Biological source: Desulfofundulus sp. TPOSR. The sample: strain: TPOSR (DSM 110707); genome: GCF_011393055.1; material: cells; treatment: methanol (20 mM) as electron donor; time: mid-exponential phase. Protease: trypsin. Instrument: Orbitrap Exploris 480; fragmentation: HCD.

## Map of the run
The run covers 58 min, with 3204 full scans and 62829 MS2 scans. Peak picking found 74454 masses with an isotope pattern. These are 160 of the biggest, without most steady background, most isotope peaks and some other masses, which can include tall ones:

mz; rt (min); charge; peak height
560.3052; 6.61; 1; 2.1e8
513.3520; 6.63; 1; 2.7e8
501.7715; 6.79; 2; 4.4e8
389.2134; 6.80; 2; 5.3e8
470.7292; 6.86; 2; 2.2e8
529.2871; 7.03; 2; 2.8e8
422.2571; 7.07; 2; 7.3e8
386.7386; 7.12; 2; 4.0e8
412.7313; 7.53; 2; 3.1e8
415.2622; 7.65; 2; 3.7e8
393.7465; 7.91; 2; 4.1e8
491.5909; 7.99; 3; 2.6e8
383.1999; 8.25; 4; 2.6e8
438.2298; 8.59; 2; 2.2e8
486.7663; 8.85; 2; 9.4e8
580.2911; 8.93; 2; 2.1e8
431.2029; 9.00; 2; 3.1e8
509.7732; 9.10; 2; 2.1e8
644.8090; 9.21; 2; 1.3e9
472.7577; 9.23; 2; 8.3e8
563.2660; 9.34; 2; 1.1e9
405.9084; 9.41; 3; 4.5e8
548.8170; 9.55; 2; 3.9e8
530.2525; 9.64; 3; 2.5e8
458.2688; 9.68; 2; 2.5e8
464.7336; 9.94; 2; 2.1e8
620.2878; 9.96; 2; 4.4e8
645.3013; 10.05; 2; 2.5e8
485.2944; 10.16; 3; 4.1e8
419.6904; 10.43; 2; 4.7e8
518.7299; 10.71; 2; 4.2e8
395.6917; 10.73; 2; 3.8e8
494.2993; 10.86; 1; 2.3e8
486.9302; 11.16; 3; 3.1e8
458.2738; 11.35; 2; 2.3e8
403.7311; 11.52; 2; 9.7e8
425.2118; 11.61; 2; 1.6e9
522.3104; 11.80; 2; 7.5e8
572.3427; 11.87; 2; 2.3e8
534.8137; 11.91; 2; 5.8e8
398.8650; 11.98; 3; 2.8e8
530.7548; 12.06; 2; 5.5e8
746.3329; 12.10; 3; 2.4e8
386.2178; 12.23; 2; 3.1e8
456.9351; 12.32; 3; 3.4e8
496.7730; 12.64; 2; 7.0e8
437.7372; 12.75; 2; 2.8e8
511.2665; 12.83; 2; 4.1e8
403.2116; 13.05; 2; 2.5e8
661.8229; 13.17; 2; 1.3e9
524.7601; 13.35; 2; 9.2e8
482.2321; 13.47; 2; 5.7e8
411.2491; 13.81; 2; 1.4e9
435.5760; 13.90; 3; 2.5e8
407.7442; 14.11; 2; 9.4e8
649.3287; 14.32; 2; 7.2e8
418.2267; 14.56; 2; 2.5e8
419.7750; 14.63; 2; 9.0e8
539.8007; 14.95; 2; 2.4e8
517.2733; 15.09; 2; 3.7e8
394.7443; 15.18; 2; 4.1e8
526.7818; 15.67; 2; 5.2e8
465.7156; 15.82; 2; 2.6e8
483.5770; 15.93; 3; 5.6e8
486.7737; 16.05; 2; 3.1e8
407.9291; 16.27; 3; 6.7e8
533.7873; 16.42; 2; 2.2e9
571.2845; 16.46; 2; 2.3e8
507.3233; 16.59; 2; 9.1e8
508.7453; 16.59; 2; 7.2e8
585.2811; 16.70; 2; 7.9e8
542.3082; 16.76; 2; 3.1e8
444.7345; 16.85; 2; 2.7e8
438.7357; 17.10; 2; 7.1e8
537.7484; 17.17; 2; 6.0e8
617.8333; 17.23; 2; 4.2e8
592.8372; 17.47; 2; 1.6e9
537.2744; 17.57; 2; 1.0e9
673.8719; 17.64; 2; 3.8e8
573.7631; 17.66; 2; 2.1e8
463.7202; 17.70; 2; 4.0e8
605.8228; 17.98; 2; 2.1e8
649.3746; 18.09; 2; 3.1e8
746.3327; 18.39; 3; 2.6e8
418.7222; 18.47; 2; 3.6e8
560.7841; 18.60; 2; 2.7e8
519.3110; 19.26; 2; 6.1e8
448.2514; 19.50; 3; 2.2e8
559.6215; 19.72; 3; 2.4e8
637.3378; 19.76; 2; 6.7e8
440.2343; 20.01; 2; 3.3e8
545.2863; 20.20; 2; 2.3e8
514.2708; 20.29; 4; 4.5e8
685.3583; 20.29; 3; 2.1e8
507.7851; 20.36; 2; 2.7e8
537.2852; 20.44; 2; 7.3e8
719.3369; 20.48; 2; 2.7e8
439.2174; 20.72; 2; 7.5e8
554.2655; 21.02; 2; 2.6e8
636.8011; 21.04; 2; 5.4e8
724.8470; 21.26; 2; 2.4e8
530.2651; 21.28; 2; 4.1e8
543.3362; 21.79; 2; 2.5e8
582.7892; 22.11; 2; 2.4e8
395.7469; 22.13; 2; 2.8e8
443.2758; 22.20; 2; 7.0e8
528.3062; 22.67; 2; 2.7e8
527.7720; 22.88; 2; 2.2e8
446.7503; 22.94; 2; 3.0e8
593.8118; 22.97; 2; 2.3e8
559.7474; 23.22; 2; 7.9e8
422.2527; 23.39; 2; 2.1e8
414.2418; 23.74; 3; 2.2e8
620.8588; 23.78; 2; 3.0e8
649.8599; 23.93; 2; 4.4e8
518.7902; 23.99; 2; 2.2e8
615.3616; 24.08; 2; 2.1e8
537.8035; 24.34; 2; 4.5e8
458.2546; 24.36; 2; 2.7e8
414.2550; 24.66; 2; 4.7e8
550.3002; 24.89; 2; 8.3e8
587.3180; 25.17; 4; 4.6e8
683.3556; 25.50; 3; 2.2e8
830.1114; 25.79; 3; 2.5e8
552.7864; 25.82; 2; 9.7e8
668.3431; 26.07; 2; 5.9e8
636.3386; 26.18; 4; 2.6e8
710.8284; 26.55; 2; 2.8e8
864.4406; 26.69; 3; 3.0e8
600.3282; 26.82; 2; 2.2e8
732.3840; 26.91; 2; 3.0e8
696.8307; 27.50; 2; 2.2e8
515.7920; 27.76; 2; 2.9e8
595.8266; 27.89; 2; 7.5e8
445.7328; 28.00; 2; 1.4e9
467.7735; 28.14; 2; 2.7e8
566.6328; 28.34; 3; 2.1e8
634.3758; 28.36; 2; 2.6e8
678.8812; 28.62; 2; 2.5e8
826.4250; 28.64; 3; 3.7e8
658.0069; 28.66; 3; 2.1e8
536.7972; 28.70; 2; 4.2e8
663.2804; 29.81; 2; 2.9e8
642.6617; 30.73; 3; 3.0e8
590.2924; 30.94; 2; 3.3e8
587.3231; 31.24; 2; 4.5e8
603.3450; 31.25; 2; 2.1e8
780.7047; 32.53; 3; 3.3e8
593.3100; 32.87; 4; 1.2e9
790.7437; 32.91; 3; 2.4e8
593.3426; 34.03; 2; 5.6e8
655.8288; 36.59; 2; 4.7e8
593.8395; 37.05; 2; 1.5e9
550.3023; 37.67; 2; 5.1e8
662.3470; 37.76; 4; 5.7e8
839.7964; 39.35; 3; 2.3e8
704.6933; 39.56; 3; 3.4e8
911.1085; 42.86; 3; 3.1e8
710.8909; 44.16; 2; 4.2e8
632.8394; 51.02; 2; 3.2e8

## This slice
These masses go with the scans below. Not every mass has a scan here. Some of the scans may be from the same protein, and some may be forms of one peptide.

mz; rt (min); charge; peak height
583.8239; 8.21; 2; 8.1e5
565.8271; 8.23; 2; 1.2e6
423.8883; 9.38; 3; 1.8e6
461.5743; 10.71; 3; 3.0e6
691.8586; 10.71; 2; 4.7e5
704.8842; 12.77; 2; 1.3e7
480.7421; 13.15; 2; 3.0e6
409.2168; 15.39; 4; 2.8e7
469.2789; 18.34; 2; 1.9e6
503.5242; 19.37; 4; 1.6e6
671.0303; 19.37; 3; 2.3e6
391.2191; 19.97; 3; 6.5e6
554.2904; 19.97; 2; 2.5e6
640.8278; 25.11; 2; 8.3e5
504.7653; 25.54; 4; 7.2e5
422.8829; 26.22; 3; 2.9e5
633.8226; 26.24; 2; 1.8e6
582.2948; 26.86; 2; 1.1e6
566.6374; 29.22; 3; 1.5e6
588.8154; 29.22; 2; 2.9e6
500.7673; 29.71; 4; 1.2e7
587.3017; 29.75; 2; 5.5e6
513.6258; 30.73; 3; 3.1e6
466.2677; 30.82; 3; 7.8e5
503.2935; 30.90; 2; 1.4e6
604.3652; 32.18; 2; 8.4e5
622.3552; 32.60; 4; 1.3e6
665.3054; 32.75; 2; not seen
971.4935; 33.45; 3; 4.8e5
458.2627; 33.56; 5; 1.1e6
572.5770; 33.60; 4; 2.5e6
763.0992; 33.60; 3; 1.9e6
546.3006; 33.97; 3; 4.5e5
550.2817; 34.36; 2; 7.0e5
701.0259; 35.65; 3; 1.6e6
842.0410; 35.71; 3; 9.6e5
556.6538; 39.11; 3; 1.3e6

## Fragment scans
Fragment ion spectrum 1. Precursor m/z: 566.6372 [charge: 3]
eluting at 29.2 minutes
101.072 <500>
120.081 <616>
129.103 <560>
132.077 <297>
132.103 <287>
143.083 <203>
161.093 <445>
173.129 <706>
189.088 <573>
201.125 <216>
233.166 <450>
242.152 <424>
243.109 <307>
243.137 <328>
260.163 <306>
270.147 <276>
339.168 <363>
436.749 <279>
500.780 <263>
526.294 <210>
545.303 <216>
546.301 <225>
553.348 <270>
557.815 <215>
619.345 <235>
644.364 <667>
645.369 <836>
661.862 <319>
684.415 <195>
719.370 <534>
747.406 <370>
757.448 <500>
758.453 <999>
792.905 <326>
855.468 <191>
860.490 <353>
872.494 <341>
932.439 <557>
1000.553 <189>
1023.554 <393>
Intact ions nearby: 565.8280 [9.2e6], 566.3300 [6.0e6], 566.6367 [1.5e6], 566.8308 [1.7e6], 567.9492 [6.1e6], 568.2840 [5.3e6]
Fragment ions:
- y5, 619.345
- y6, 747.406
- y7, 860.490
- y8, 1023.554
- y11 2+, 661.862
- y12 2+, 719.370
- y13 2+, 792.905
- a2, 233.166
- imm Q, 101.072
- imm F, 120.081
Likeliest peptide: LFDGNKYIQETLTR
Conf.: almost certain, 99%

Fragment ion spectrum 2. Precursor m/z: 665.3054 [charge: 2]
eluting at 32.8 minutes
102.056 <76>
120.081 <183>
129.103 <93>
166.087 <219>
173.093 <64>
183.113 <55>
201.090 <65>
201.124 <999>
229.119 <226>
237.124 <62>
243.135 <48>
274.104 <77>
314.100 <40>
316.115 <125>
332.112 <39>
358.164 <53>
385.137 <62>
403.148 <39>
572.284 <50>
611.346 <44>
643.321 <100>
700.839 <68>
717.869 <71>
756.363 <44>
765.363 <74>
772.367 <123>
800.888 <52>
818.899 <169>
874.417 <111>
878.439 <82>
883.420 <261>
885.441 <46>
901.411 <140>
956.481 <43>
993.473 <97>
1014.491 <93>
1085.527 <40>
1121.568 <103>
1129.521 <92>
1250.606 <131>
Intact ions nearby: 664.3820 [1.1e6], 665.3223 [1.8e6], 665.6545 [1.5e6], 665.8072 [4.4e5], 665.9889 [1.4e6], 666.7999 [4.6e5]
Fragment ions:
- y4, 572.284
- y5, 643.321
- y6, 772.367
- y7, 901.411
- y8, 1014.491
- y9, 1129.521
- b2, 201.090
- b3, 316.115
- a2, 173.093
- internal-EDL, 358.164
- imm E, 102.056
- imm F, 120.081
Likeliest peptide: AEDLEEAFSRY
Conf.: almost certain, 99%

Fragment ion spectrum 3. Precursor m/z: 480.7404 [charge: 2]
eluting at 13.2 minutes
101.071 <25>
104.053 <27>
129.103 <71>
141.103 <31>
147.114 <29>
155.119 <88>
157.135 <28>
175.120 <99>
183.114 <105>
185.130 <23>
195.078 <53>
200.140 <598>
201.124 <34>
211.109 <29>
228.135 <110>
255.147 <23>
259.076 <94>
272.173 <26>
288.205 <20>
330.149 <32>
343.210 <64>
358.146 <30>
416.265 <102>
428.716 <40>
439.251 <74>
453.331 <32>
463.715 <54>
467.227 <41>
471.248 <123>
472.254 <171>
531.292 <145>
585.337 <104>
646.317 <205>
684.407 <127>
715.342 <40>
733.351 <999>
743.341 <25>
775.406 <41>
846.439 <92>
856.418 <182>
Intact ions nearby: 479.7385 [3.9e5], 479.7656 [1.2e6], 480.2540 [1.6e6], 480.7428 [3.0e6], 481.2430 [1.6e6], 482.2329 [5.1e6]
Fragment ions:
- y1, 175.120
- y2, 288.205
- y3, 416.265
- y4, 531.292
- y5, 646.317
- y6, 733.351
- y7, 846.439
- b2, 228.135
- y6-H2O, 715.342
- b2-NH3, 211.109
- a2, 200.140
- internal-LS-H2O, 183.114
- internal-LS, 201.124
- imm Q, 101.071
Likeliest peptide: NLSDDQIR
Conf.: highly likely, 90%

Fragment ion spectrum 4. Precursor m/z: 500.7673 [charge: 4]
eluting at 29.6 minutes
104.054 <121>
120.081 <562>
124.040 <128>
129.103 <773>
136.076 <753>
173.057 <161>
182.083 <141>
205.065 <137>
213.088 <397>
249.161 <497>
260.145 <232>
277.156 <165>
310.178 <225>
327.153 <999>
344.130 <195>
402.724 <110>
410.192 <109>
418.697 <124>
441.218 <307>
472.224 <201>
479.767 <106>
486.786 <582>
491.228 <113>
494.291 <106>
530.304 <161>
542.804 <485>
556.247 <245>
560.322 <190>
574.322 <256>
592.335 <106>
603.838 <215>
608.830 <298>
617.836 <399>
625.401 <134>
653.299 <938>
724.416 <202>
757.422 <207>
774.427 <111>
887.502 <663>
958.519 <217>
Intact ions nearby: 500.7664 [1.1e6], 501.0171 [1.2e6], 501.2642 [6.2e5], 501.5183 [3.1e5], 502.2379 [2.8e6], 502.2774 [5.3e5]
Fragment ions:
- y1, 182.083
- y2, 310.178
- y3, 441.218
- y4, 556.247
- y5, 653.299
- y5 2+, 327.153
- b2, 277.156
- b6 2+, 402.724
- b9 2+, 574.322
- b10 2+, 617.836
- y7-NH3 2+, 418.697
- b10-H2O 2+, 608.830
- a2, 249.161
- internal-PD, 213.088
- internal-MK, 260.145
- internal-PDM, 344.130
- internal-PDMK, 472.224
- imm M, 104.054
- imm F, 120.081
- imm Y, 136.076
Likeliest peptide: YLKERNPVFSLPDMKY
Conf.: almost certain, 99%

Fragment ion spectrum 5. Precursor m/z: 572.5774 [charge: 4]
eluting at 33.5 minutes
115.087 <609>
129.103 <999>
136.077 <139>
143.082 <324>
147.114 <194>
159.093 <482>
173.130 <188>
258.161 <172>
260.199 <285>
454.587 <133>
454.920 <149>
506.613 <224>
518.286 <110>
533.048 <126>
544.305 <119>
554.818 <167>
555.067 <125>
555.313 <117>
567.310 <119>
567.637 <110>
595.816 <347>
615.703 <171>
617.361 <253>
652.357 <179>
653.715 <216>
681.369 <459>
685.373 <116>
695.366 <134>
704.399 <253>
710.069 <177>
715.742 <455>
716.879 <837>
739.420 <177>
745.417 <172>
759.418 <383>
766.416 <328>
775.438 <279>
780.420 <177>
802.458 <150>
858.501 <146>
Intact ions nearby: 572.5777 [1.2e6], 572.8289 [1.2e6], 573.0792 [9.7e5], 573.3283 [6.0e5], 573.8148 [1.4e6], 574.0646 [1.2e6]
Fragment ions:
- y1, 147.114
- y2, 260.199
- y4, 518.286
- y5, 617.361
- y6, 780.420
- y11 2+, 681.369
- y11 3+, 454.587
- y12 2+, 745.417
- y14 2+, 858.501
- y16 3+, 653.715
- y17 3+, 715.742
- y18 3+, 739.420
- y18 4+, 554.818
- b2, 143.082
- b6, 685.373
- y1-H2O, 129.103
- a2, 115.087
- imm Y, 136.077
- imm W, 159.093
- y11 3+ 13C, 454.920
- y18 4+ 13C, 555.067
- y18 4+ 13C2, 555.313
Likeliest peptide: AAWDKILKPIQDKYVEELK
Conf.: almost certain, 99%

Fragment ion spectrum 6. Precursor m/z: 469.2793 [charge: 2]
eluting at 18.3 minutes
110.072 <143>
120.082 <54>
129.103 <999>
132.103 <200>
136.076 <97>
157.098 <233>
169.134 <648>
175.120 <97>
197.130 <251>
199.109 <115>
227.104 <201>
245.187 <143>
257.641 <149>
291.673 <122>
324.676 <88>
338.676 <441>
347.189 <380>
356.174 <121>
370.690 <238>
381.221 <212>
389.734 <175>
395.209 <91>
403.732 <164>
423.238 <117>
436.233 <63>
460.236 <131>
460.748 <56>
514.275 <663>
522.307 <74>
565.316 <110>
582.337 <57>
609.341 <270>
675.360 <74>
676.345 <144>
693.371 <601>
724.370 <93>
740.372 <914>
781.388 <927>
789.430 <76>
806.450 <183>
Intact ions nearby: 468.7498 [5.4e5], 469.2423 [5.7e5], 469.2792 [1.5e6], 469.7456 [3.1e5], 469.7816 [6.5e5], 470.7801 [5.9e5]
Fragment ions:
- y1, 132.103
- y2, 245.187
- b3, 395.209
- b5, 565.316
- b6, 693.371
- b6 2+, 347.189
- b7, 806.450
- b7 2+, 403.732
- b6-H2O, 675.360
- b6-NH3, 676.345
- b6-NH3 2+, 338.676
- b7-NH3, 789.430
- internal-HGLQ, 436.233
- imm H, 110.072
Likeliest peptide: KEHGLQII
Conf.: highly likely, 95%

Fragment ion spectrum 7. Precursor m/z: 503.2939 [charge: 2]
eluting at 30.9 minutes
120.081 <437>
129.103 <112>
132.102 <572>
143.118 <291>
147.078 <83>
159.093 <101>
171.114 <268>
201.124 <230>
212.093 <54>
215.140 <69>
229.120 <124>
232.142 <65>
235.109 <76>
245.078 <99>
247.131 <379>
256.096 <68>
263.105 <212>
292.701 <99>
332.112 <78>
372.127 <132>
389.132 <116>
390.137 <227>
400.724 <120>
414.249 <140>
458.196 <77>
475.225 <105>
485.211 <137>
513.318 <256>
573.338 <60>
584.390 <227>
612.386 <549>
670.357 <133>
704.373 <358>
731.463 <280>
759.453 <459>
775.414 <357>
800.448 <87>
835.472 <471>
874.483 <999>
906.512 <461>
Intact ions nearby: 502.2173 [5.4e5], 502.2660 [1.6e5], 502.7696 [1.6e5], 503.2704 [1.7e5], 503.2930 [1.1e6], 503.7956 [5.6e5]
Fragment ions:
- y1, 132.102
- y2, 247.131
- y7, 835.472
- y8, 906.512
- b2, 171.114
- b4, 414.249
- b5, 513.318
- b6, 612.386
- b7, 759.453
- b8, 874.483
- y2-H2O, 229.120
- a2, 143.118
- a6, 584.390
- a7, 731.463
- internal-FD-CO, 235.109
- internal-FD, 263.105
- imm F, 120.081
Likeliest peptide: VASRVVFDL
Conf.: almost certain, 99%

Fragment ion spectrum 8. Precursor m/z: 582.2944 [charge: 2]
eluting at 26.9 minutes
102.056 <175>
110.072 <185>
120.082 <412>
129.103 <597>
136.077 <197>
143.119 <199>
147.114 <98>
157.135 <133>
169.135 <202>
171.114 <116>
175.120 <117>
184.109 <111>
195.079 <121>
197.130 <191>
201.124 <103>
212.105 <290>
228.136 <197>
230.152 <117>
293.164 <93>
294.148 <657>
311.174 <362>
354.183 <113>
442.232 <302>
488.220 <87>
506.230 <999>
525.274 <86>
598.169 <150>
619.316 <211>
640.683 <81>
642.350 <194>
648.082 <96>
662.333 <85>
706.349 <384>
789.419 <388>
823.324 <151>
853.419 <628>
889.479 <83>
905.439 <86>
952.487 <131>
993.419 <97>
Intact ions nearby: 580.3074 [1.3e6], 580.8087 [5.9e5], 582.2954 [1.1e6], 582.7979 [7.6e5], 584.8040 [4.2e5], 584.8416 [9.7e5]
Fragment ions:
- y1, 147.114
- y2, 294.148
- y4, 506.230
- y5, 619.316
- y6, 706.349
- y7, 853.419
- y8, 952.487
- y9 2+, 525.274
- b2, 212.105
- b3, 311.174
- y1-H2O, 129.103
- y2-CH4SO, 230.152
- y4-CH4SO, 442.232
- y4-H2O, 488.220
- y6-CH4SO, 642.350
- y7-CH4SO, 789.419
- b2-NH3, 195.079
- b3-H2O, 293.164
- a2, 184.109
- internal-PV-CO, 169.135
- internal-PV, 197.130
- internal-SL, 201.124
- imm F, 120.082
Likeliest peptide: NPVFSLPDM[+15.9949]K
Conf.: almost certain, 99%

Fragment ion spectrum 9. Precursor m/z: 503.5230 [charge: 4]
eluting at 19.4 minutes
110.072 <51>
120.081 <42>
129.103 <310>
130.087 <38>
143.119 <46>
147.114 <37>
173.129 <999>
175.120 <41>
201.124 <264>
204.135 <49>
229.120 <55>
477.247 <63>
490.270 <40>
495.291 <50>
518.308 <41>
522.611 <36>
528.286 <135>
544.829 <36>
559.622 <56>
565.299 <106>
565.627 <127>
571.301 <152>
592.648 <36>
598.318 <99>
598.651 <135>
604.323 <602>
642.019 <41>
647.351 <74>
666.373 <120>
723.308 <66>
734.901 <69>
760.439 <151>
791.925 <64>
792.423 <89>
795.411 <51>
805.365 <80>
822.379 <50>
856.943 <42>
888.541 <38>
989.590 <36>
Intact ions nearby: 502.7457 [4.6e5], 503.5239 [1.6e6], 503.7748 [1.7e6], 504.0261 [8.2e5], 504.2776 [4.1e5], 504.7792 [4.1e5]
Fragment ions:
- y1, 147.114
- y2, 204.135
- y4, 518.308
- y5, 647.351
- y6, 760.439
- y7, 888.541
- y8, 989.590
- y8 2+, 495.291
- y9 2+, 544.829
- y12 2+, 666.373
- y13 2+, 734.901
- y13 3+, 490.270
- y14 2+, 791.925
- y14 3+, 528.286
- y15 3+, 571.301
- y16 3+, 604.323
- y17 3+, 642.019
- b2, 201.124
- y1-H2O, 129.103
- y1-NH3, 130.087
- a2, 173.129
- internal-VE, 229.120
- imm H, 110.072
- y14 2+ 13C, 792.423
Likeliest peptide: SLVENHGGEVTKLEKWGK
Conf.: almost certain, 99%

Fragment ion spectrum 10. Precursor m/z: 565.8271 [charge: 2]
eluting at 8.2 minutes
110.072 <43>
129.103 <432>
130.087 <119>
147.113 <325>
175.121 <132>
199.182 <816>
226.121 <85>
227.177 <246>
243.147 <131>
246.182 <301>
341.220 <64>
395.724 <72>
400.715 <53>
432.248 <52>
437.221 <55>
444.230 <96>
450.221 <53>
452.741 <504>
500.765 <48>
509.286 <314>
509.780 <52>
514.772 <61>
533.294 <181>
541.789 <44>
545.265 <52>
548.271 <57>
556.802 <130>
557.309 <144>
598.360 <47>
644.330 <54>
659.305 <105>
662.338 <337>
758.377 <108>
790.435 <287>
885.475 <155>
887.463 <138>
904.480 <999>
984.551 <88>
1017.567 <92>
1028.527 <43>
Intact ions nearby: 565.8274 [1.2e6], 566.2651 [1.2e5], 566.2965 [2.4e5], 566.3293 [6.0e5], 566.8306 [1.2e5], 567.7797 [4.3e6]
Fragment ions:
- y1, 147.113
- y2, 246.182
- y4, 432.248
- y5, 533.294
- y6, 662.338
- y7, 790.435
- y7 2+, 395.724
- y8, 904.480
- y8 2+, 452.741
- y9, 1017.567
- y9 2+, 509.286
- b2, 227.177
- b3, 341.220
- b5, 598.360
- b8, 885.475
- b9, 984.551
- y1-H2O, 129.103
- y1-NH3, 130.087
- y6-H2O, 644.330
- y8-NH3, 887.463
- y8-NH3 2+, 444.230
- a2, 199.182
- precursor-NH3 2+, 557.309
- internal-NK, 243.147
Likeliest peptide: LINKETGEVK
Conf.: almost certain, 99%

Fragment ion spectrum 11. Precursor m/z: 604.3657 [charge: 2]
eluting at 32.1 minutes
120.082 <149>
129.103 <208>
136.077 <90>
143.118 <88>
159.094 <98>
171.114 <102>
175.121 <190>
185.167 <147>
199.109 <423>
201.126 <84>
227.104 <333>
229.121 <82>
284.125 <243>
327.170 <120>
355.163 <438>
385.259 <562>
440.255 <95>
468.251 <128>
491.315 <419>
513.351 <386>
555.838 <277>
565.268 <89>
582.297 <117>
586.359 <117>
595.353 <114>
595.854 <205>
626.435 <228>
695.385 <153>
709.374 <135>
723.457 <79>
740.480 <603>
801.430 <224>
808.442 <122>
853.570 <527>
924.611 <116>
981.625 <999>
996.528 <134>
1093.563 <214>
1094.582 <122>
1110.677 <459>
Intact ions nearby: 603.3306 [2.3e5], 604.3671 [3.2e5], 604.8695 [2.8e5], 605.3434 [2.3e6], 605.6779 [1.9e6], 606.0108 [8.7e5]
Fragment ions:
- y1, 175.121
- y3, 385.259
- y4, 513.351
- y5, 626.435
- y6, 740.480
- y7, 853.570
- y8, 924.611
- y9, 981.625
- y9 2+, 491.315
- y10, 1110.677
- y10 2+, 555.838
- b2, 227.104
- b3, 284.125
- b4, 355.163
- b5, 468.251
- b6, 582.297
- b7, 695.385
- y6-NH3, 723.457
- b6-NH3, 565.268
- a2, 199.109
- a4, 327.170
- a5, 440.255
- precursor-H2O 2+, 595.353
- precursor-NH3 2+, 595.854
Likeliest peptide: PEGALNIKPIR
Conf.: almost certain, 99%

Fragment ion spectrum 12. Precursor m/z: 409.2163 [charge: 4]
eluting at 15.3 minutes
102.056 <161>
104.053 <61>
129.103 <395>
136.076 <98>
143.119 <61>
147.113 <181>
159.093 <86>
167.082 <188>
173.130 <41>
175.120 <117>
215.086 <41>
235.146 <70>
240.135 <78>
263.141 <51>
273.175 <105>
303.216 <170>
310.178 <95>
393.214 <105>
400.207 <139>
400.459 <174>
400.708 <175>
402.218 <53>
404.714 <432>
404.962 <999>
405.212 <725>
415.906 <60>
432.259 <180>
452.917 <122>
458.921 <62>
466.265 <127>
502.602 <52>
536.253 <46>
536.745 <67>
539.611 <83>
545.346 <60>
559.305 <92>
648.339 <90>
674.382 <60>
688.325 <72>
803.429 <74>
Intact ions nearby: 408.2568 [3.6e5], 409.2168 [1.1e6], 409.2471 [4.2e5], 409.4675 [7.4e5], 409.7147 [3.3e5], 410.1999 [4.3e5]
Fragment ions:
- y1, 175.120
- y2, 303.216
- y3, 432.259
- y4, 545.346
- y4 2+, 273.175
- y5, 674.382
- y6, 803.429
- y6 2+, 402.218
- y7 2+, 466.265
- y8 2+, 559.305
- y9 3+, 415.906
- y10 3+, 458.921
- y11 3+, 502.602
- y6-H2O 2+, 393.214
- b8-H2O 2+, 536.253
- b8-NH3 2+, 536.745
- precursor-H2O 4+, 404.714
- precursor-NH3 4+, 404.962
- imm E, 102.056
- imm M, 104.053
- imm W, 159.093
- precursor-NH3 4+ 13C, 405.212
Likeliest peptide: QMEKWKEELEKR
Conf.: almost certain, 99%

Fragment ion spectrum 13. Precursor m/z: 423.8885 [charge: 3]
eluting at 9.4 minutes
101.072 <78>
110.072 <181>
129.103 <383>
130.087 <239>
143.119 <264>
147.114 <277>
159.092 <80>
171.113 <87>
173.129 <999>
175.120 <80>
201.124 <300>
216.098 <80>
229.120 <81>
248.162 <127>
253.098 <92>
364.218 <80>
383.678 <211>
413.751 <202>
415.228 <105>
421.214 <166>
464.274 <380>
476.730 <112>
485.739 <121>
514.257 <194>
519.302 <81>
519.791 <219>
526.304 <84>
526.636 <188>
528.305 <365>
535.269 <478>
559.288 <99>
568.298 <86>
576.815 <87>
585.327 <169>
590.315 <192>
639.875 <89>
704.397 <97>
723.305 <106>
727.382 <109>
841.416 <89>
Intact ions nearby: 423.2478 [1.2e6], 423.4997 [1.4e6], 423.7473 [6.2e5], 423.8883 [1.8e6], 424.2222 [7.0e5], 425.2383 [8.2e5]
Relative to scan 9, the neutral mass is about 741.42 Da lighter. The peaks in common include that scan's b2 and y1. Moved by the same mass, divided by the ion's charge: that scan's y14 2+ to 421.214 (y8 2+ here).
Fragment ions:
- y1, 147.114
- y2, 248.162
- y6, 590.315
- y7, 727.382
- y8, 841.416
- y8 2+, 421.214
- y9 2+, 485.739
- y10 2+, 535.269
- b2, 201.124
- y1-H2O, 129.103
- y1-NH3, 130.087
- y9-H2O 2+, 476.730
- a2, 173.129
- internal-VE, 229.120
- imm H, 110.072
Likeliest peptide: SLVENHGGEVTK
Conf.: almost certain, 99%

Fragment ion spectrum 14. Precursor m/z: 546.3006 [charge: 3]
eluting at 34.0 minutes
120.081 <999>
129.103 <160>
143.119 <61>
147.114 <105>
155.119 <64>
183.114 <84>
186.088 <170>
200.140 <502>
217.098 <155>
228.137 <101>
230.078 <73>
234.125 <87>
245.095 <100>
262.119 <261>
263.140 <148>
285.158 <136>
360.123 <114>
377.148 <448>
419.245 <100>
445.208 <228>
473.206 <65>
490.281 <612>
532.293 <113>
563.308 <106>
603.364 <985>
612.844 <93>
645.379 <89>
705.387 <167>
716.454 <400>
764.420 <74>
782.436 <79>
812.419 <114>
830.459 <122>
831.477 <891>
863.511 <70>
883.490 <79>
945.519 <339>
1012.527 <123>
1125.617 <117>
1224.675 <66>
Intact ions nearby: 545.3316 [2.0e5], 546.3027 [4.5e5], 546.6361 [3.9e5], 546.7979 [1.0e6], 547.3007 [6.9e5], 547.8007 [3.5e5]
Fragment ions:
- y1, 147.114
- y5, 532.293
- y6, 645.379
- y7, 782.436
- y8, 883.490
- y9, 1012.527
- y10, 1125.617
- y10 2+, 563.308
- y11, 1224.675
- y11 2+, 612.844
- y13 2+, 705.387
- b2, 228.137
- b3, 285.158
- y1-H2O, 129.103
- a2, 200.140
Likeliest peptide: NLGQVLETHLGWAAK
Conf.: almost certain, 99%

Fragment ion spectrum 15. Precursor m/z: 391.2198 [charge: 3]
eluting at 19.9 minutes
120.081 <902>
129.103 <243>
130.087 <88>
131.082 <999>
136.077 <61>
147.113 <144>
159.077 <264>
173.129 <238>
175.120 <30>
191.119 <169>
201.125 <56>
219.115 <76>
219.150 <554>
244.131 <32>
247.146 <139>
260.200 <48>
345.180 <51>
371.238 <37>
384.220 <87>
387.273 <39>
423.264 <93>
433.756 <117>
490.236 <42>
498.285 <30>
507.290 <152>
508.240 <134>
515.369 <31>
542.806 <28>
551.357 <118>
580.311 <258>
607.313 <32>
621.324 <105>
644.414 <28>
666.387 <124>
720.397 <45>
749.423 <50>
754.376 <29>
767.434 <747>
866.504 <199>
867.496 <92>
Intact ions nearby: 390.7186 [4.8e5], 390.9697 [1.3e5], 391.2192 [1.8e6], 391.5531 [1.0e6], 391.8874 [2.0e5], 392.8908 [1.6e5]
Fragment ions:
- y1, 147.113
- y2, 260.200
- y3, 423.264
- y4, 551.357
- y5, 666.387
- y6, 767.434
- y6 2+, 384.220
- y7, 866.504
- y7 2+, 433.756
- y8 2+, 507.290
- y9 2+, 542.806
- b2, 159.077
- y1-H2O, 129.103
- y1-NH3, 130.087
- y6-H2O, 749.423
- y8-H2O 2+, 498.285
- a2, 131.082
- internal-VT-CO, 173.129
- internal-AF-CO, 191.119
- internal-VT, 201.125
- internal-AF, 219.115
- internal-FV-CO, 219.150
- internal-DK, 244.131
- internal-FV, 247.146
- internal-TDK, 345.180
- internal-TDKY, 508.240
- imm F, 120.081
- imm Y, 136.077
Likeliest peptide: SAFVTDKYLK
Conf.: almost certain, 99%

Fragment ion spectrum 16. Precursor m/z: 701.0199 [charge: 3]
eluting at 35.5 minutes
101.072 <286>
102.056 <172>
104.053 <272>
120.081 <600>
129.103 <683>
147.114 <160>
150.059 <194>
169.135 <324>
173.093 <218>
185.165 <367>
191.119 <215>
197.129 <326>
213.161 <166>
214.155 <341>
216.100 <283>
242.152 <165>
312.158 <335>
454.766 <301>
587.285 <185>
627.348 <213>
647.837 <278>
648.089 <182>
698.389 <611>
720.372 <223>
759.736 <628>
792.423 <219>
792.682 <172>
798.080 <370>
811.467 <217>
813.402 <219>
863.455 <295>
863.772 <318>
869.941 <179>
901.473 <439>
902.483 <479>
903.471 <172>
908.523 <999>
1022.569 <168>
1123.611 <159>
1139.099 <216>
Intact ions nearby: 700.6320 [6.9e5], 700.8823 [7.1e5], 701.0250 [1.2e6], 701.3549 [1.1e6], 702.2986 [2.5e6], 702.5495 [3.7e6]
Fragment ions:
- y1, 147.114
- y5, 627.348
- y6, 698.389
- y7, 811.467
- y8, 908.523
- y8 2+, 454.766
- y9, 1022.569
- y10, 1123.611
- b2, 242.152
- y1-H2O, 129.103
- b3-NH3, 312.158
- b5-NH3, 587.285
- a1, 101.072
- a2, 214.155
- internal-SQ, 216.100
- imm E, 102.056
- imm M, 104.053
- imm F, 120.081
Likeliest peptide: QLSQFMDQTNPLAELTHK
Conf.: highly likely, 90%

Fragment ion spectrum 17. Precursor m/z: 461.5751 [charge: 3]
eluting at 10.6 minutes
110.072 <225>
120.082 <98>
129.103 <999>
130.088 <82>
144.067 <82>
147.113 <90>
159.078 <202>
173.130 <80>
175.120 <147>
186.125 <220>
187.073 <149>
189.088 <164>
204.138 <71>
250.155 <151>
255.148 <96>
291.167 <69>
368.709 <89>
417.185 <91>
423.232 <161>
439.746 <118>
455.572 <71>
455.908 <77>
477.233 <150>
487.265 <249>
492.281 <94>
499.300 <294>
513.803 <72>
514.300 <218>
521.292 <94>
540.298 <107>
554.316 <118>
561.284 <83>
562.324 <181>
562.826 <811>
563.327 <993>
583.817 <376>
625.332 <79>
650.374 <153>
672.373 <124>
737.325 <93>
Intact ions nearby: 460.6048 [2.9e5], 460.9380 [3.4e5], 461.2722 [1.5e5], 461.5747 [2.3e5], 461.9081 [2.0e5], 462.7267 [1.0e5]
Fragment ions:
- y1, 147.113
- y2, 204.138
- y3, 291.167
- y5, 477.233
- y10 2+, 540.298
- y11 2+, 583.817
- y12 3+, 423.232
- b6, 672.373
- y1-H2O, 129.103
- y1-NH3, 130.088
- y2-H2O, 186.125
- y12-H2O 2+, 625.332
- a2, 189.088
- precursor-H2O 3+, 455.572
- imm H, 110.072
- precursor-H2O 3+ 13C, 455.908
Likeliest peptide: DTSLRVPHGESGK
Conf.: almost certain, 99%

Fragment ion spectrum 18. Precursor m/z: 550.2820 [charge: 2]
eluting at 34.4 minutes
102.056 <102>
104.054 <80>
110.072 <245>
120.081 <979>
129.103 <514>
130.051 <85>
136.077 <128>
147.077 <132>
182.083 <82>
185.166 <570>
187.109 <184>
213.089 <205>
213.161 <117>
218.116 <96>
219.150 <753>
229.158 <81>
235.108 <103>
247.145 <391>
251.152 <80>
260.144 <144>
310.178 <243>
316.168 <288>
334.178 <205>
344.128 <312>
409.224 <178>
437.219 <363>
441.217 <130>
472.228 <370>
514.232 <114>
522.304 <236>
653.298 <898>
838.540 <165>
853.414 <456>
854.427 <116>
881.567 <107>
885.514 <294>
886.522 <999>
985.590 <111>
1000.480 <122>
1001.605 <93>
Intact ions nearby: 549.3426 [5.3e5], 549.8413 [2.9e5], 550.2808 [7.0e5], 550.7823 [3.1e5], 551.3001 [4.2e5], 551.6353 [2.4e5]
Compared with scan 4, the neutral mass is about 900.49 Da lighter. The peaks in common include scan 4's y1, y2, y3 and y5.
Fragment ions:
- y1, 182.083
- y2, 310.178
- y3, 441.217
- y5, 653.298
- y7, 853.414
- y8, 1000.480
- b2, 247.145
- b3, 334.178
- b3-H2O, 316.168
- a2, 219.150
- internal-PD, 213.089
- internal-FS, 235.108
- internal-MK, 260.144
- internal-PDM, 344.128
- imm M, 104.054
- imm F, 120.081
- imm Y, 136.077
Likeliest peptide: VFSLPDMKY
Conf.: almost certain, 99%

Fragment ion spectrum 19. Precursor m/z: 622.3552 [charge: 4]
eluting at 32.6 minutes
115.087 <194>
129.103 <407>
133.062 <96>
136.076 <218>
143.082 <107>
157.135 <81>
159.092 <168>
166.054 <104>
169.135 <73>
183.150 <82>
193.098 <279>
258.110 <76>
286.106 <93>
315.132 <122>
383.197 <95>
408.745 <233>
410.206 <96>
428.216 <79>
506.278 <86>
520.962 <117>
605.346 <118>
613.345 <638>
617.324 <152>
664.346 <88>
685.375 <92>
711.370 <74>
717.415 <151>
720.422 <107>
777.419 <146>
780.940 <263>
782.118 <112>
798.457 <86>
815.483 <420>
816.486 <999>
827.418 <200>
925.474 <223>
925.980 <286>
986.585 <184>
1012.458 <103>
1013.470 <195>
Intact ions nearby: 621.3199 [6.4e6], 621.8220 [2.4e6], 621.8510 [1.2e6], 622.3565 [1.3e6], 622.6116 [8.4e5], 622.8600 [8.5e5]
Compared with scan 5, the neutral mass is about 199.11 Da heavier. Shared peaks include that scan's b2 and b6. Moved by the same mass, divided by the ion's charge: scan 5's y5 to 816.486 (y7 here), y11 2+ to 780.940 (y13 2+ here), y11 3+ to 520.962 (y13 3+ here), y17 3+ to 782.118 (y19 3+ here).
Fragment ions:
- y6, 717.415
- y7, 816.486
- y7 2+, 408.745
- y13 2+, 780.940
- y13 3+, 520.962
- y19 3+, 782.118
- b2, 143.082
- b6, 685.375
- b7, 798.457
- y1-H2O, 129.103
- a2, 115.087
- imm Y, 136.076
- imm W, 159.092
Likeliest peptide: AAWDKILKPIQDKYVEELKAK
Conf.: highly likely, 90%

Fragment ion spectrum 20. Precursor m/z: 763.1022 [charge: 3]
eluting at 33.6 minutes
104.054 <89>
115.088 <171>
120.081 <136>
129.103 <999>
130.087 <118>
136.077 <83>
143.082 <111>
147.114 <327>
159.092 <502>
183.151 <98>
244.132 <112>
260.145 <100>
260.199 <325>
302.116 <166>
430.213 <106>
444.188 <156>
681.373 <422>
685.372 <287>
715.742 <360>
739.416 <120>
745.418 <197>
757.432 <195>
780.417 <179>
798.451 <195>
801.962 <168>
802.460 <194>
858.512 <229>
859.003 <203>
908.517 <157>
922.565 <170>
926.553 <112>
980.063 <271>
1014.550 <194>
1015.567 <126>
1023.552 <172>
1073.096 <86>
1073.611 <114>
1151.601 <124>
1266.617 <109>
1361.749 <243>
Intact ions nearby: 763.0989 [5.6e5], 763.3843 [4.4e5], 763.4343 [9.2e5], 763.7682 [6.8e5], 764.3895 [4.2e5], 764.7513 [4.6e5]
Same neutral mass as scan 5, in a different charge state and at about the same time. Shared peaks include that scan's y1, y2, y6, y11 2+, y12 2+, y14 2+, y17 3+ and y18 3+.
Fragment ions:
- y1, 147.114
- y2, 260.199
- y6, 780.417
- y7, 908.517
- y8, 1023.552
- y9, 1151.601
- y11, 1361.749
- y11 2+, 681.373
- y12 2+, 745.418
- y13 2+, 801.962
- y14 2+, 858.512
- y15 2+, 922.565
- y16 2+, 980.063
- y17 2+, 1073.096
- y17 3+, 715.742
- y18 3+, 739.416
- b2, 143.082
- b4, 444.188
- b6, 685.372
- b7, 798.451
- b8, 926.553
- b17 2+, 1014.550
- y1-H2O, 129.103
- y1-NH3, 130.087
- a2, 115.088
- precursor-NH3 3+, 757.432
- internal-DK, 244.132
- internal-WD, 302.116
- internal-WDK, 430.213
- imm Y, 136.077
- imm W, 159.092
- y13 2+ 13C, 802.460
Likeliest peptide: AAWDKILKPIQDKYVEELK
Conf.: almost certain, 99%

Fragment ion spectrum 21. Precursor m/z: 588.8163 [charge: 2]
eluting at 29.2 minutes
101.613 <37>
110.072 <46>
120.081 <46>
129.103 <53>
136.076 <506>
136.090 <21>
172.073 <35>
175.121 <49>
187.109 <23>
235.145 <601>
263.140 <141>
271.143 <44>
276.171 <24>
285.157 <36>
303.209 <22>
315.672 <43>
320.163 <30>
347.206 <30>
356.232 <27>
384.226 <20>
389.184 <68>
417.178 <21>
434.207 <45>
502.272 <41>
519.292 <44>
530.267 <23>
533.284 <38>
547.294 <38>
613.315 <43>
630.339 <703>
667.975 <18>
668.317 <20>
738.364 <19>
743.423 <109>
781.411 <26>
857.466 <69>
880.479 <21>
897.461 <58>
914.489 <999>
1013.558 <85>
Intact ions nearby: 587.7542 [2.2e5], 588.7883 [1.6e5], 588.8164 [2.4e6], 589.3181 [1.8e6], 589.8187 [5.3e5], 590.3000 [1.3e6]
Fragment ions:
- y1, 175.121
- y2, 276.171
- y3, 347.206
- y4, 533.284
- y5, 630.339
- y5 2+, 315.672
- y6, 743.423
- y7, 857.466
- y8, 914.489
- y9, 1013.558
- b2, 263.140
- b3, 320.163
- b4, 434.207
- b5, 547.294
- y5-NH3, 613.315
- y8-NH3, 897.461
- b4-NH3, 417.178
- b5-NH3, 530.267
- a2, 235.145
- a5, 519.292
- internal-GN, 172.073
- internal-VGN, 271.143
- internal-GNL, 285.157
- internal-VGNL, 384.226
- imm Y, 136.076
Likeliest peptide: YVGNLPWATR
Conf.: almost certain, 99%

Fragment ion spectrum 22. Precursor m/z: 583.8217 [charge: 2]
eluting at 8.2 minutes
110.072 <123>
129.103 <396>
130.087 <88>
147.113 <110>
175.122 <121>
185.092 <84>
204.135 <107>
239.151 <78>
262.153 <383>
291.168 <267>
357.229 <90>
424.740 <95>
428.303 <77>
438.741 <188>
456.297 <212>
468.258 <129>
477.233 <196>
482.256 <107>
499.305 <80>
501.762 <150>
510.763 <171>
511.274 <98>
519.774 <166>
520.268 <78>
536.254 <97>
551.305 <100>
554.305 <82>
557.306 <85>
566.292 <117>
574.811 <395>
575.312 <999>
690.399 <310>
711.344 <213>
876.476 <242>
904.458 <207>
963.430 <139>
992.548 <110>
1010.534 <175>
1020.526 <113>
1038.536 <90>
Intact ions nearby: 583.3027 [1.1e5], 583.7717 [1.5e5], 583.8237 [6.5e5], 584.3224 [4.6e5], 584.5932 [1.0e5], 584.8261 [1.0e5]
Against scan 17, this peptide measures about 216.07 Da lighter. The peaks in common include scan 17's y1, y2, y3 and y5. Shifted by that mass: scan 17's b6 to 456.297 (b4 here).
Fragment ions:
- y1, 147.113
- y2, 204.135
- y3, 291.168
- y5, 477.233
- y7, 711.344
- b3, 357.229
- b4, 456.297
- b6, 690.399
- b8, 876.476
- b8 2+, 438.741
- b9 2+, 482.256
- b10, 1020.526
- b10 2+, 510.763
- y1-H2O, 129.103
- y1-NH3, 130.087
- b10-H2O 2+, 501.762
- a4, 428.303
- precursor-H2O 2+, 574.811
- precursor-NH3 2+, 575.312
- imm H, 110.072
Likeliest peptide: SLRVPHGESGK
Conf.: almost certain, 99%

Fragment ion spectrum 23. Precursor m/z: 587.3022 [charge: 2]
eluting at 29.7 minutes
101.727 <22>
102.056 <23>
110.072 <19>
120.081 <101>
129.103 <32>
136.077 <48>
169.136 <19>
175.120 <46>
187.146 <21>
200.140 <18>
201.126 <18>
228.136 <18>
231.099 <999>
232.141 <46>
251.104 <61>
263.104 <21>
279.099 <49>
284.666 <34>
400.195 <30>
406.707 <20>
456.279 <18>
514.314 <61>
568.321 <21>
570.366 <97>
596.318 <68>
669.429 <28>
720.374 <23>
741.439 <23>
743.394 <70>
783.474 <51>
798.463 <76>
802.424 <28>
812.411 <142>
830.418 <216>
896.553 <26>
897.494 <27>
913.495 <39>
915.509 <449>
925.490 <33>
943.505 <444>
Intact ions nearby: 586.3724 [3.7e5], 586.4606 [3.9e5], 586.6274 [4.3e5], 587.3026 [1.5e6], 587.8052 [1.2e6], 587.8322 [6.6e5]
Fragment ions:
- y2, 231.099
- b3, 400.195
- b5, 596.318
- b7, 830.418
- b8, 943.505
- b7-H2O, 812.411
- b7-H2O 2+, 406.707
- b8-H2O, 925.490
- a1, 102.056
- a5, 568.321
- a7, 802.424
- a8, 915.509
- internal-SL, 201.126
- imm F, 120.081
Likeliest peptide: ERNPVFSLPD
Conf.: almost certain, 99%

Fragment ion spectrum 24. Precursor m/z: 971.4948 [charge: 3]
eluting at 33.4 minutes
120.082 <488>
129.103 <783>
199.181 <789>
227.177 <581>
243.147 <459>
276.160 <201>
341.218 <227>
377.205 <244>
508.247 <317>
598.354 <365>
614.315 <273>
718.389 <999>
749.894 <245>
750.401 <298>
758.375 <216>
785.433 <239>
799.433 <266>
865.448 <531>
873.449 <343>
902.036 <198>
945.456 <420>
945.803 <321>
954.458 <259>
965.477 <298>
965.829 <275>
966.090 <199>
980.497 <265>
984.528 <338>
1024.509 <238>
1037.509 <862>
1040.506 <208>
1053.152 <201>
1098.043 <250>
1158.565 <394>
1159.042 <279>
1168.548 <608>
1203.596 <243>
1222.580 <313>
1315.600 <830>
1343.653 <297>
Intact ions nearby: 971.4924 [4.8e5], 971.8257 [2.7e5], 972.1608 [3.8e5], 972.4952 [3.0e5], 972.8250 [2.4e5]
Compared with scan 10, this peptide measures about 1781.82 Da heavier. Shared peaks include scan 10's b2, b3 and b5. Shifted by that mass, divided by the ion's charge: that scan's y8 2+ to 1343.653 (y23 2+ here).
Fragment ions:
- y2, 276.160
- y3, 377.205
- y4, 508.247
- y6, 718.389
- y7, 865.448
- y8, 980.497
- y9, 1037.509
- y10, 1168.548
- y11, 1315.600
- y21 2+, 1222.580
- y23 2+, 1343.653
- b2, 227.177
- b3, 341.218
- b5, 598.354
- b9, 984.528
- b13 2+, 749.894
- b14 2+, 799.433
- b18 2+, 1024.509
- b19 2+, 1098.043
- y1-H2O, 129.103
- a2, 199.181
- precursor-H2O 3+, 965.477
- precursor-NH3 3+, 965.829
- internal-NK, 243.147
- imm F, 120.082
- b13 2+ 13C, 750.401
Likeliest peptide: LINKETGEVKEQEVFMGDFPLMTEK
Conf.: almost certain, 99%

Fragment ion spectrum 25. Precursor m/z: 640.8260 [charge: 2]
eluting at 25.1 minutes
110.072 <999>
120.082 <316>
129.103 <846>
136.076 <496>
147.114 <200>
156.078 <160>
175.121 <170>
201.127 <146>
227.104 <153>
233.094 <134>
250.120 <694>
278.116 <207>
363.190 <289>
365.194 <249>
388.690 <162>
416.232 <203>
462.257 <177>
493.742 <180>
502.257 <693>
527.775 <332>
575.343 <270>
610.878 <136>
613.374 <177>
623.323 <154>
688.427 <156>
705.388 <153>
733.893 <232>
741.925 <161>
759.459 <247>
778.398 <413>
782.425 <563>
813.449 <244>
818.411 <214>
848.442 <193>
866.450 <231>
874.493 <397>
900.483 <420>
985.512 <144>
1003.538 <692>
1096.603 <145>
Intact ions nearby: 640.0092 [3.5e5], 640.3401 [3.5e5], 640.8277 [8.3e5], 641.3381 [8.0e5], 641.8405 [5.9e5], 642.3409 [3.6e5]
Fragment ions:
- y1, 147.114
- y3, 363.190
- y4, 462.257
- y5, 575.343
- y6, 688.427
- y7, 759.459
- y8, 874.493
- y9, 1003.538
- b2, 278.116
- y1-H2O, 129.103
- a2, 250.120
- imm Y, 136.076
Likeliest peptide: NYEDAILVSEK
Conf.: almost certain, 99%

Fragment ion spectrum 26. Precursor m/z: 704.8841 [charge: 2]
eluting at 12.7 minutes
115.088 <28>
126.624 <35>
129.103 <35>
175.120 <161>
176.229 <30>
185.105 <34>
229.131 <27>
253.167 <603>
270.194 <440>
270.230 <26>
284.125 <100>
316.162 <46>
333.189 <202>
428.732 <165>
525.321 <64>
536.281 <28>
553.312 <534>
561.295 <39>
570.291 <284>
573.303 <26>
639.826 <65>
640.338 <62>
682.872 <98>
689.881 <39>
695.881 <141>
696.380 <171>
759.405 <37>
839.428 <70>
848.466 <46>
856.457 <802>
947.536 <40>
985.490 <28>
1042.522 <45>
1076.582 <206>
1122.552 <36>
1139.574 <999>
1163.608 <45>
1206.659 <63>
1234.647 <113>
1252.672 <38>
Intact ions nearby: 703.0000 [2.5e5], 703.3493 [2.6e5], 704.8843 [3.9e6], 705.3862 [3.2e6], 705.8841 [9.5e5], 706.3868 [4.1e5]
Fragment ions:
- y1, 175.120
- y3, 333.189
- y7, 759.405
- y8, 856.457
- y8 2+, 428.732
- y10, 1042.522
- y11, 1139.574
- y11 2+, 570.291
- b2, 270.194
- b5, 553.312
- b8, 848.466
- b9, 947.536
- b10, 1076.582
- b11, 1163.608
- b12, 1234.647
- y2-NH3, 229.131
- y3-NH3, 316.162
- y8-NH3, 839.428
- y11-NH3, 1122.552
- y12-NH3 2+, 639.826
- b2-NH3, 253.167
- b5-NH3, 536.281
- b11-H2O 2+, 573.303
- a5, 525.321
- a12, 1206.659
- precursor-H2O 2+, 695.881
- internal-PGE, 284.125
- precursor-H2O 2+ 13C, 696.380
Likeliest peptide: LRPGEPPTVESAR
Conf.: almost certain, 99%

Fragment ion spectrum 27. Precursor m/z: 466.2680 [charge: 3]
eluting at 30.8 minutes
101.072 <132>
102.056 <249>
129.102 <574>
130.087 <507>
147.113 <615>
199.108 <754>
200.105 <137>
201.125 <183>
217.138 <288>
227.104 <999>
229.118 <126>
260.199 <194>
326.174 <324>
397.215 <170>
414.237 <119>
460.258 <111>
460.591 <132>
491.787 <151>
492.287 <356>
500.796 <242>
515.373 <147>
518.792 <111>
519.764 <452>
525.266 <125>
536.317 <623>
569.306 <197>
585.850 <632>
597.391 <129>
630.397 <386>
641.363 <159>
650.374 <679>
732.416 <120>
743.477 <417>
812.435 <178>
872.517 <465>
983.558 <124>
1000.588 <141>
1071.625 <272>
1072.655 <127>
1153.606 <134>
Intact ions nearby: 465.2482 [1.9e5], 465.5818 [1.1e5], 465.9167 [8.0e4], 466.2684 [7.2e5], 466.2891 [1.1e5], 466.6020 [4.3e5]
Fragment ions:
- y1, 147.113
- y2, 260.199
- y4, 515.373
- y5, 630.397
- y6, 743.477
- y7, 872.517
- y8, 1000.588
- y8 2+, 500.796
- y9, 1071.625
- y9 2+, 536.317
- y10 2+, 585.850
- y11 2+, 650.374
- b2, 227.104
- b3, 326.174
- b4, 397.215
- b5, 525.266
- b9 2+, 519.764
- b10 2+, 569.306
- y1-H2O, 129.102
- y1-NH3, 130.087
- y8-NH3, 983.558
- y8-H2O 2+, 491.787
- y8-NH3 2+, 492.287
- y11-H2O 2+, 641.363
- a2, 199.108
- precursor-H2O 3+, 460.258
- precursor-NH3 3+, 460.591
- internal-AQ, 200.105
- internal-EV-CO, 201.125
- internal-EV, 229.118
- imm Q, 101.072
- imm E, 102.056
Likeliest peptide: PEVAQELDRVLK
Conf.: almost certain, 99%

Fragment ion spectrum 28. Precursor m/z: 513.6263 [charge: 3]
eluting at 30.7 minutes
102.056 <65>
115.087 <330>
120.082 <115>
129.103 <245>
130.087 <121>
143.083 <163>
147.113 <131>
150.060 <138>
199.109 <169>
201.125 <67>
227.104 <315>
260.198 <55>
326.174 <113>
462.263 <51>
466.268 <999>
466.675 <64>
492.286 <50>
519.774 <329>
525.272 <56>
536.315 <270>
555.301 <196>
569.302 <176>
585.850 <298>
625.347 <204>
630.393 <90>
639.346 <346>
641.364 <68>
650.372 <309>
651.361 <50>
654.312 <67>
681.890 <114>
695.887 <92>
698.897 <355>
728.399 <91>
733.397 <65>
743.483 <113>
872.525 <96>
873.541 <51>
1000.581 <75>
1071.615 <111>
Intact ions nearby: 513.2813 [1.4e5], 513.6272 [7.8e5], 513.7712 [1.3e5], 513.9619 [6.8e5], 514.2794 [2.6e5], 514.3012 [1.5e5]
Relative to scan 27, the neutral mass is about 142.07 Da heavier. The peaks in common include scan 27's y5, y6, y7, y8, y9, y9 2+, y10 2+ and y11 2+.
Fragment ions:
- y1, 147.113
- y2, 260.198
- y5, 630.393
- y6, 743.483
- y7, 872.525
- y8, 1000.581
- y9, 1071.615
- y9 2+, 536.315
- y10 2+, 585.850
- y11 2+, 650.372
- y12 2+, 698.897
- y12 3+, 466.268
- b2, 143.083
- y1-H2O, 129.103
- y1-NH3, 130.087
- y8-NH3 2+, 492.286
- y11-H2O 2+, 641.364
- a2, 115.087
- internal-PEV, 326.174
- internal-PEVAQ, 525.272
- internal-PEVAQE, 654.312
- imm E, 102.056
Likeliest peptide: AAPEVAQELDRVLK
Conf.: almost certain, 99%

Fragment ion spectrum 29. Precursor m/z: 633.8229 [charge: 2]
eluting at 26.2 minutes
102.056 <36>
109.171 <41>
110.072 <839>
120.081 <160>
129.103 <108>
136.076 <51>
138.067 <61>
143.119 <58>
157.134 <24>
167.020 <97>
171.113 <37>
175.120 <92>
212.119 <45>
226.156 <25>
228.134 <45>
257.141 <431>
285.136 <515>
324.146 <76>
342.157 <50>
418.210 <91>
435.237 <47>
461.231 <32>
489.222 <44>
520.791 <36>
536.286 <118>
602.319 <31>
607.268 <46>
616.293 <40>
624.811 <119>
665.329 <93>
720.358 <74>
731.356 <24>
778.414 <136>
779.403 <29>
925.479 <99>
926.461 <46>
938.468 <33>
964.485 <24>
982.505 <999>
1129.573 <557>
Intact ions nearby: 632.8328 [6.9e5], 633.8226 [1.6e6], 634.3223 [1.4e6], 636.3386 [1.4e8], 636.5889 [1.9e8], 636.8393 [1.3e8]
Fragment ions:
- y1, 175.120
- y3, 435.237
- y4, 536.286
- y5, 665.329
- y6, 778.414
- y7, 925.479
- y8, 982.505
- y9, 1129.573
- b2, 285.136
- b3, 342.157
- b4, 489.222
- b6, 731.356
- y3-NH3, 418.210
- b3-H2O, 324.146
- a2, 257.141
- a4, 461.231
- precursor-H2O 2+, 624.811
- imm E, 102.056
- imm H, 110.072
- imm F, 120.081
- imm Y, 136.076
Likeliest peptide: HFGFIETPYR
Conf.: almost certain, 99%

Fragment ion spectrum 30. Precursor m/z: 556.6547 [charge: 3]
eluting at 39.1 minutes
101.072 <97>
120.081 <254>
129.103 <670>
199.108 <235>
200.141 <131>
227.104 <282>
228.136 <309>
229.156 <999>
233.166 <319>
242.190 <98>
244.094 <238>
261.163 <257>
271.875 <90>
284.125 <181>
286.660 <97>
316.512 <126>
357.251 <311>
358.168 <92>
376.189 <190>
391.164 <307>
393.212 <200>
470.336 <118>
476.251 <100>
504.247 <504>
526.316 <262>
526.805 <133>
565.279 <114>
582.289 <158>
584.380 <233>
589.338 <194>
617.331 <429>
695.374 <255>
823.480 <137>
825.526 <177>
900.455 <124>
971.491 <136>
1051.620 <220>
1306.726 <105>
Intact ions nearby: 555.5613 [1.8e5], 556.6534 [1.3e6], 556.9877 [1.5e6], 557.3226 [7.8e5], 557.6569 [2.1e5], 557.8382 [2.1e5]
Fragment ions:
- y2, 229.156
- y3, 357.251
- y4, 470.336
- y5, 584.380
- y8, 825.526
- y10, 1051.620
- y10 2+, 526.316
- b2, 261.163
- b3, 376.189
- b4, 504.247
- b5, 617.331
- b8, 900.455
- b9, 971.491
- a2, 233.166
- a4, 476.251
- a5, 589.338
- internal-PE-CO, 199.108
- internal-LN-CO, 200.141
- internal-PE, 227.104
- internal-LN, 228.136
- internal-IK, 242.190
- internal-DQ, 244.094
- internal-PEG, 284.125
- internal-FDQ, 391.164
- internal-PEGALN, 582.289
- imm Q, 101.072
- imm F, 120.081
Likeliest peptide: IFDQIPEGALNIKPI
Conf.: almost certain, 99%

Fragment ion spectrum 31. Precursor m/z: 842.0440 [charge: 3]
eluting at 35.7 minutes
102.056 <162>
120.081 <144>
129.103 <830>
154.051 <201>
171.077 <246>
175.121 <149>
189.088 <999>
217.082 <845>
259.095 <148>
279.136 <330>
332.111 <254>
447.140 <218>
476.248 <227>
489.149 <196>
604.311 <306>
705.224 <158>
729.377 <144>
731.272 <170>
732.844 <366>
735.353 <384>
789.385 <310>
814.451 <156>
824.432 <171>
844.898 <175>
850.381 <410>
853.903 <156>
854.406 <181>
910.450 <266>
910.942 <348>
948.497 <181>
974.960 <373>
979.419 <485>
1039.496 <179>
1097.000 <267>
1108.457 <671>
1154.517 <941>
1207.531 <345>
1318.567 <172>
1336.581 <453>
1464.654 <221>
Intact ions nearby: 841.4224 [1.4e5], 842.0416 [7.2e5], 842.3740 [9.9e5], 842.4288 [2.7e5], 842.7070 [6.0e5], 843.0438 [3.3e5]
Fragment ions:
- y1, 175.121
- y4, 476.248
- y5, 604.311
- y6, 735.353
- y7, 850.381
- y8, 979.419
- y9, 1108.457
- y10, 1207.531
- y11, 1336.581
- y12, 1464.654
- y12 2+, 732.844
- y13 2+, 789.385
- y14 2+, 853.903
- y15 2+, 910.450
- y16 2+, 974.960
- y17 2+, 1039.496
- y18 2+, 1097.000
- y19 2+, 1154.517
- b2, 217.082
- b3, 332.111
- b4, 447.140
- b6, 705.224
- y11-H2O, 1318.567
- y14-H2O 2+, 844.898
- a2, 189.088
- internal-EE, 259.095
- internal-EDDE, 489.149
- imm E, 102.056
- y14 2+ 13C, 854.406
Likeliest peptide: SEDDEEIEIKEVEEDMQETAR
Conf.: highly likely, 90%

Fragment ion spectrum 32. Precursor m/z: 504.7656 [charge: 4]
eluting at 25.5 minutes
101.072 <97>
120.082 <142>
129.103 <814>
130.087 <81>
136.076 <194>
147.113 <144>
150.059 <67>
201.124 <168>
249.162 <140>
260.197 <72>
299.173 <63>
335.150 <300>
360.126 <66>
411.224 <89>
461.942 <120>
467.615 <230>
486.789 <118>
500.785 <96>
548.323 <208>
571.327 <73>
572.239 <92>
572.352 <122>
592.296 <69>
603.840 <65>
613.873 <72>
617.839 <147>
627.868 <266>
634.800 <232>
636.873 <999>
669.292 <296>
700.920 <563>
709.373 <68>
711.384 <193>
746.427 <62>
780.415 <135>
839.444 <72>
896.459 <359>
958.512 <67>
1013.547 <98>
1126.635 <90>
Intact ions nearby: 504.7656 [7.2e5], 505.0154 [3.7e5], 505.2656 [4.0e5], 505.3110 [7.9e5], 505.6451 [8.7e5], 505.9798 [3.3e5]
Relative to scan 4, this peptide measures about 15.99 Da heavier. The peaks in common include scan 4's b10 2+. Moved by the same mass, divided by the ion's charge: scan 4's y4 to 572.239, y5 to 669.292, y5 2+ to 335.150.
Fragment ions:
- y4, 572.239
- y5, 669.292
- y5 2+, 335.150
- b8 2+, 500.785
- b10 2+, 617.839
- b13 2+, 780.415
- a2, 249.162
- internal-PDM[+15.9949], 360.126
- imm F, 120.082
- imm Y, 136.076
Likeliest peptide: YLKERNPVFSLPDM[+15.9949]KY
Conf.: highly likely, 90%

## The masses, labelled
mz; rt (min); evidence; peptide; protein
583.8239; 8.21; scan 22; SLRVPHGESGK; rpoB
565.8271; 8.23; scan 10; LINKETGEVK; rpoB
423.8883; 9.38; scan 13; SLVENHGGEVTK; rpsF
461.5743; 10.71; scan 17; DTSLRVPHGESGK; rpoB
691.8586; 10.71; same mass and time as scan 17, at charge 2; DTSLRVPHGESGK; rpoB
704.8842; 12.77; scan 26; LRPGEPPTVESAR; rpoB
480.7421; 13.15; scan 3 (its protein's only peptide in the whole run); NLSDDQIR; Membrane dipeptidase (A0A6N7IS36) (rests on one peptide)
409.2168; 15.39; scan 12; QMEKWKEELEKR; TRAP-type C4-dicarboxylate transport system, substrate-binding protein (A0A1M6APT6)
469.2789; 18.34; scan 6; KEHGLQII; TRAP-type C4-dicarboxylate transport system, substrate-binding protein (A0A1M6APT6)
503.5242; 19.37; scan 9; SLVENHGGEVTKLEKWGK; rpsF
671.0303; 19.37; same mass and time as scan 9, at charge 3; SLVENHGGEVTKLEKWGK; rpsF
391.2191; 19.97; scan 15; SAFVTDKYLK; sulfate adenylyltransferase (A0A1M6L4S9)
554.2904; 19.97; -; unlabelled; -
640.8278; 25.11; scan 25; NYEDAILVSEK; rpoB
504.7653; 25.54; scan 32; YLKERNPVFSLPDM[+15.9949]KY; sulfate adenylyltransferase (A0A1M6L4S9)
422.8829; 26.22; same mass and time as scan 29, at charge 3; HFGFIETPYR; rpoB
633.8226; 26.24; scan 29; HFGFIETPYR; rpoB
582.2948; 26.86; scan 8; NPVFSLPDM[+15.9949]K; sulfate adenylyltransferase (A0A1M6L4S9)
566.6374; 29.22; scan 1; LFDGNKYIQETLTR; rpoB
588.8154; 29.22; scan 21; YVGNLPWATR; RNA recognition motif. (A.k.a. RRM, RBD, or RNP domain) (A0A1M6FHD8)
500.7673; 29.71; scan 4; YLKERNPVFSLPDMKY; sulfate adenylyltransferase (A0A1M6L4S9)
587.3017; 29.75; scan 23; ERNPVFSLPD; sulfate adenylyltransferase (A0A1M6L4S9)
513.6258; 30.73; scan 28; AAPEVAQELDRVLK; rpsF
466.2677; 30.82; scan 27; PEVAQELDRVLK; rpsF
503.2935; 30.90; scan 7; VASRVVFDL; TRAP-type C4-dicarboxylate transport system, substrate-binding protein (A0A1M6APT6)
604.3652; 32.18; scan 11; PEGALNIKPIR; sulfate adenylyltransferase (A0A1M6L4S9)
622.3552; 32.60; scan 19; AAWDKILKPIQDKYVEELKAK; TRAP-type C4-dicarboxylate transport system, substrate-binding protein (A0A1M6APT6)
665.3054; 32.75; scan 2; AEDLEEAFSRY; RNA recognition motif. (A.k.a. RRM, RBD, or RNP domain) (A0A1M6FHD8)
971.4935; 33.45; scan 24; LINKETGEVKEQEVFMGDFPLMTEK; rpoB
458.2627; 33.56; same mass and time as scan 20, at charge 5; AAWDKILKPIQDKYVEELK; TRAP-type C4-dicarboxylate transport system, substrate-binding protein (A0A1M6APT6)
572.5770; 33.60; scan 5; AAWDKILKPIQDKYVEELK; TRAP-type C4-dicarboxylate transport system, substrate-binding protein (A0A1M6APT6)
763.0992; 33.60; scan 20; AAWDKILKPIQDKYVEELK; TRAP-type C4-dicarboxylate transport system, substrate-binding protein (A0A1M6APT6)
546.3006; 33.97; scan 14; NLGQVLETHLGWAAK; rpoB
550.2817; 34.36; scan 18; VFSLPDMKY; sulfate adenylyltransferase (A0A1M6L4S9)
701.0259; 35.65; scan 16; QLSQFMDQTNPLAELTHK; rpoB
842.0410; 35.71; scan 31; SEDDEEIEIKEVEEDMQETAR; rpoB
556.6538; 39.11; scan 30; IFDQIPEGALNIKPI; sulfate adenylyltransferase (A0A1M6L4S9)

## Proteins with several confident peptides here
- Scans 1, 10, 14, 16, 17, 22, 24, 25, 26, 29 and 31: 11 peptides of DNA-directed RNA polymerase subunit beta (rpoB, A0A1M6LZP6, Desulfofundulus thermosubterraneus). These scans cover residues 95-119, 207-220, 237-249, 402-419, 475-484, 698-708, 802-814, 895-909 and 1074-1094 of its 1151 residues.
- Scans 2 and 21: 2 peptides of RNA recognition motif. (A.k.a. RRM, RBD, or RNP domain) (SAMN02745219_01467, A0A1M6FHD8, Desulfofundulus thermosubterraneus). These scans cover residues 38-58 of its 117 residues.
- Scans 4, 8, 11, 15, 18, 23, 30 and 32: 7 peptides of sulfate adenylyltransferase (SAMN02745219_03055, A0A1M6L4S9, Desulfofundulus thermosubterraneus). These scans cover residues 316-331 and 398-420 of its 420 residues.
- Scans 5, 6, 7, 12, 19 and 20: 5 peptides of TRAP-type C4-dicarboxylate transport system, substrate-binding protein (SAMN02745219_00230, A0A1M6APT6, Desulfofundulus thermosubterraneus). These scans cover residues 60-71, 132-140, 296-303 and 311-331 of its 352 residues.
- Scans 9, 13, 27 and 28: 4 peptides of Small ribosomal subunit protein bS6 (rpsF, A0A1M6D3X8, Desulfofundulus thermosubterraneus). These scans cover residues 28-45 and 67-80 of its 95 residues.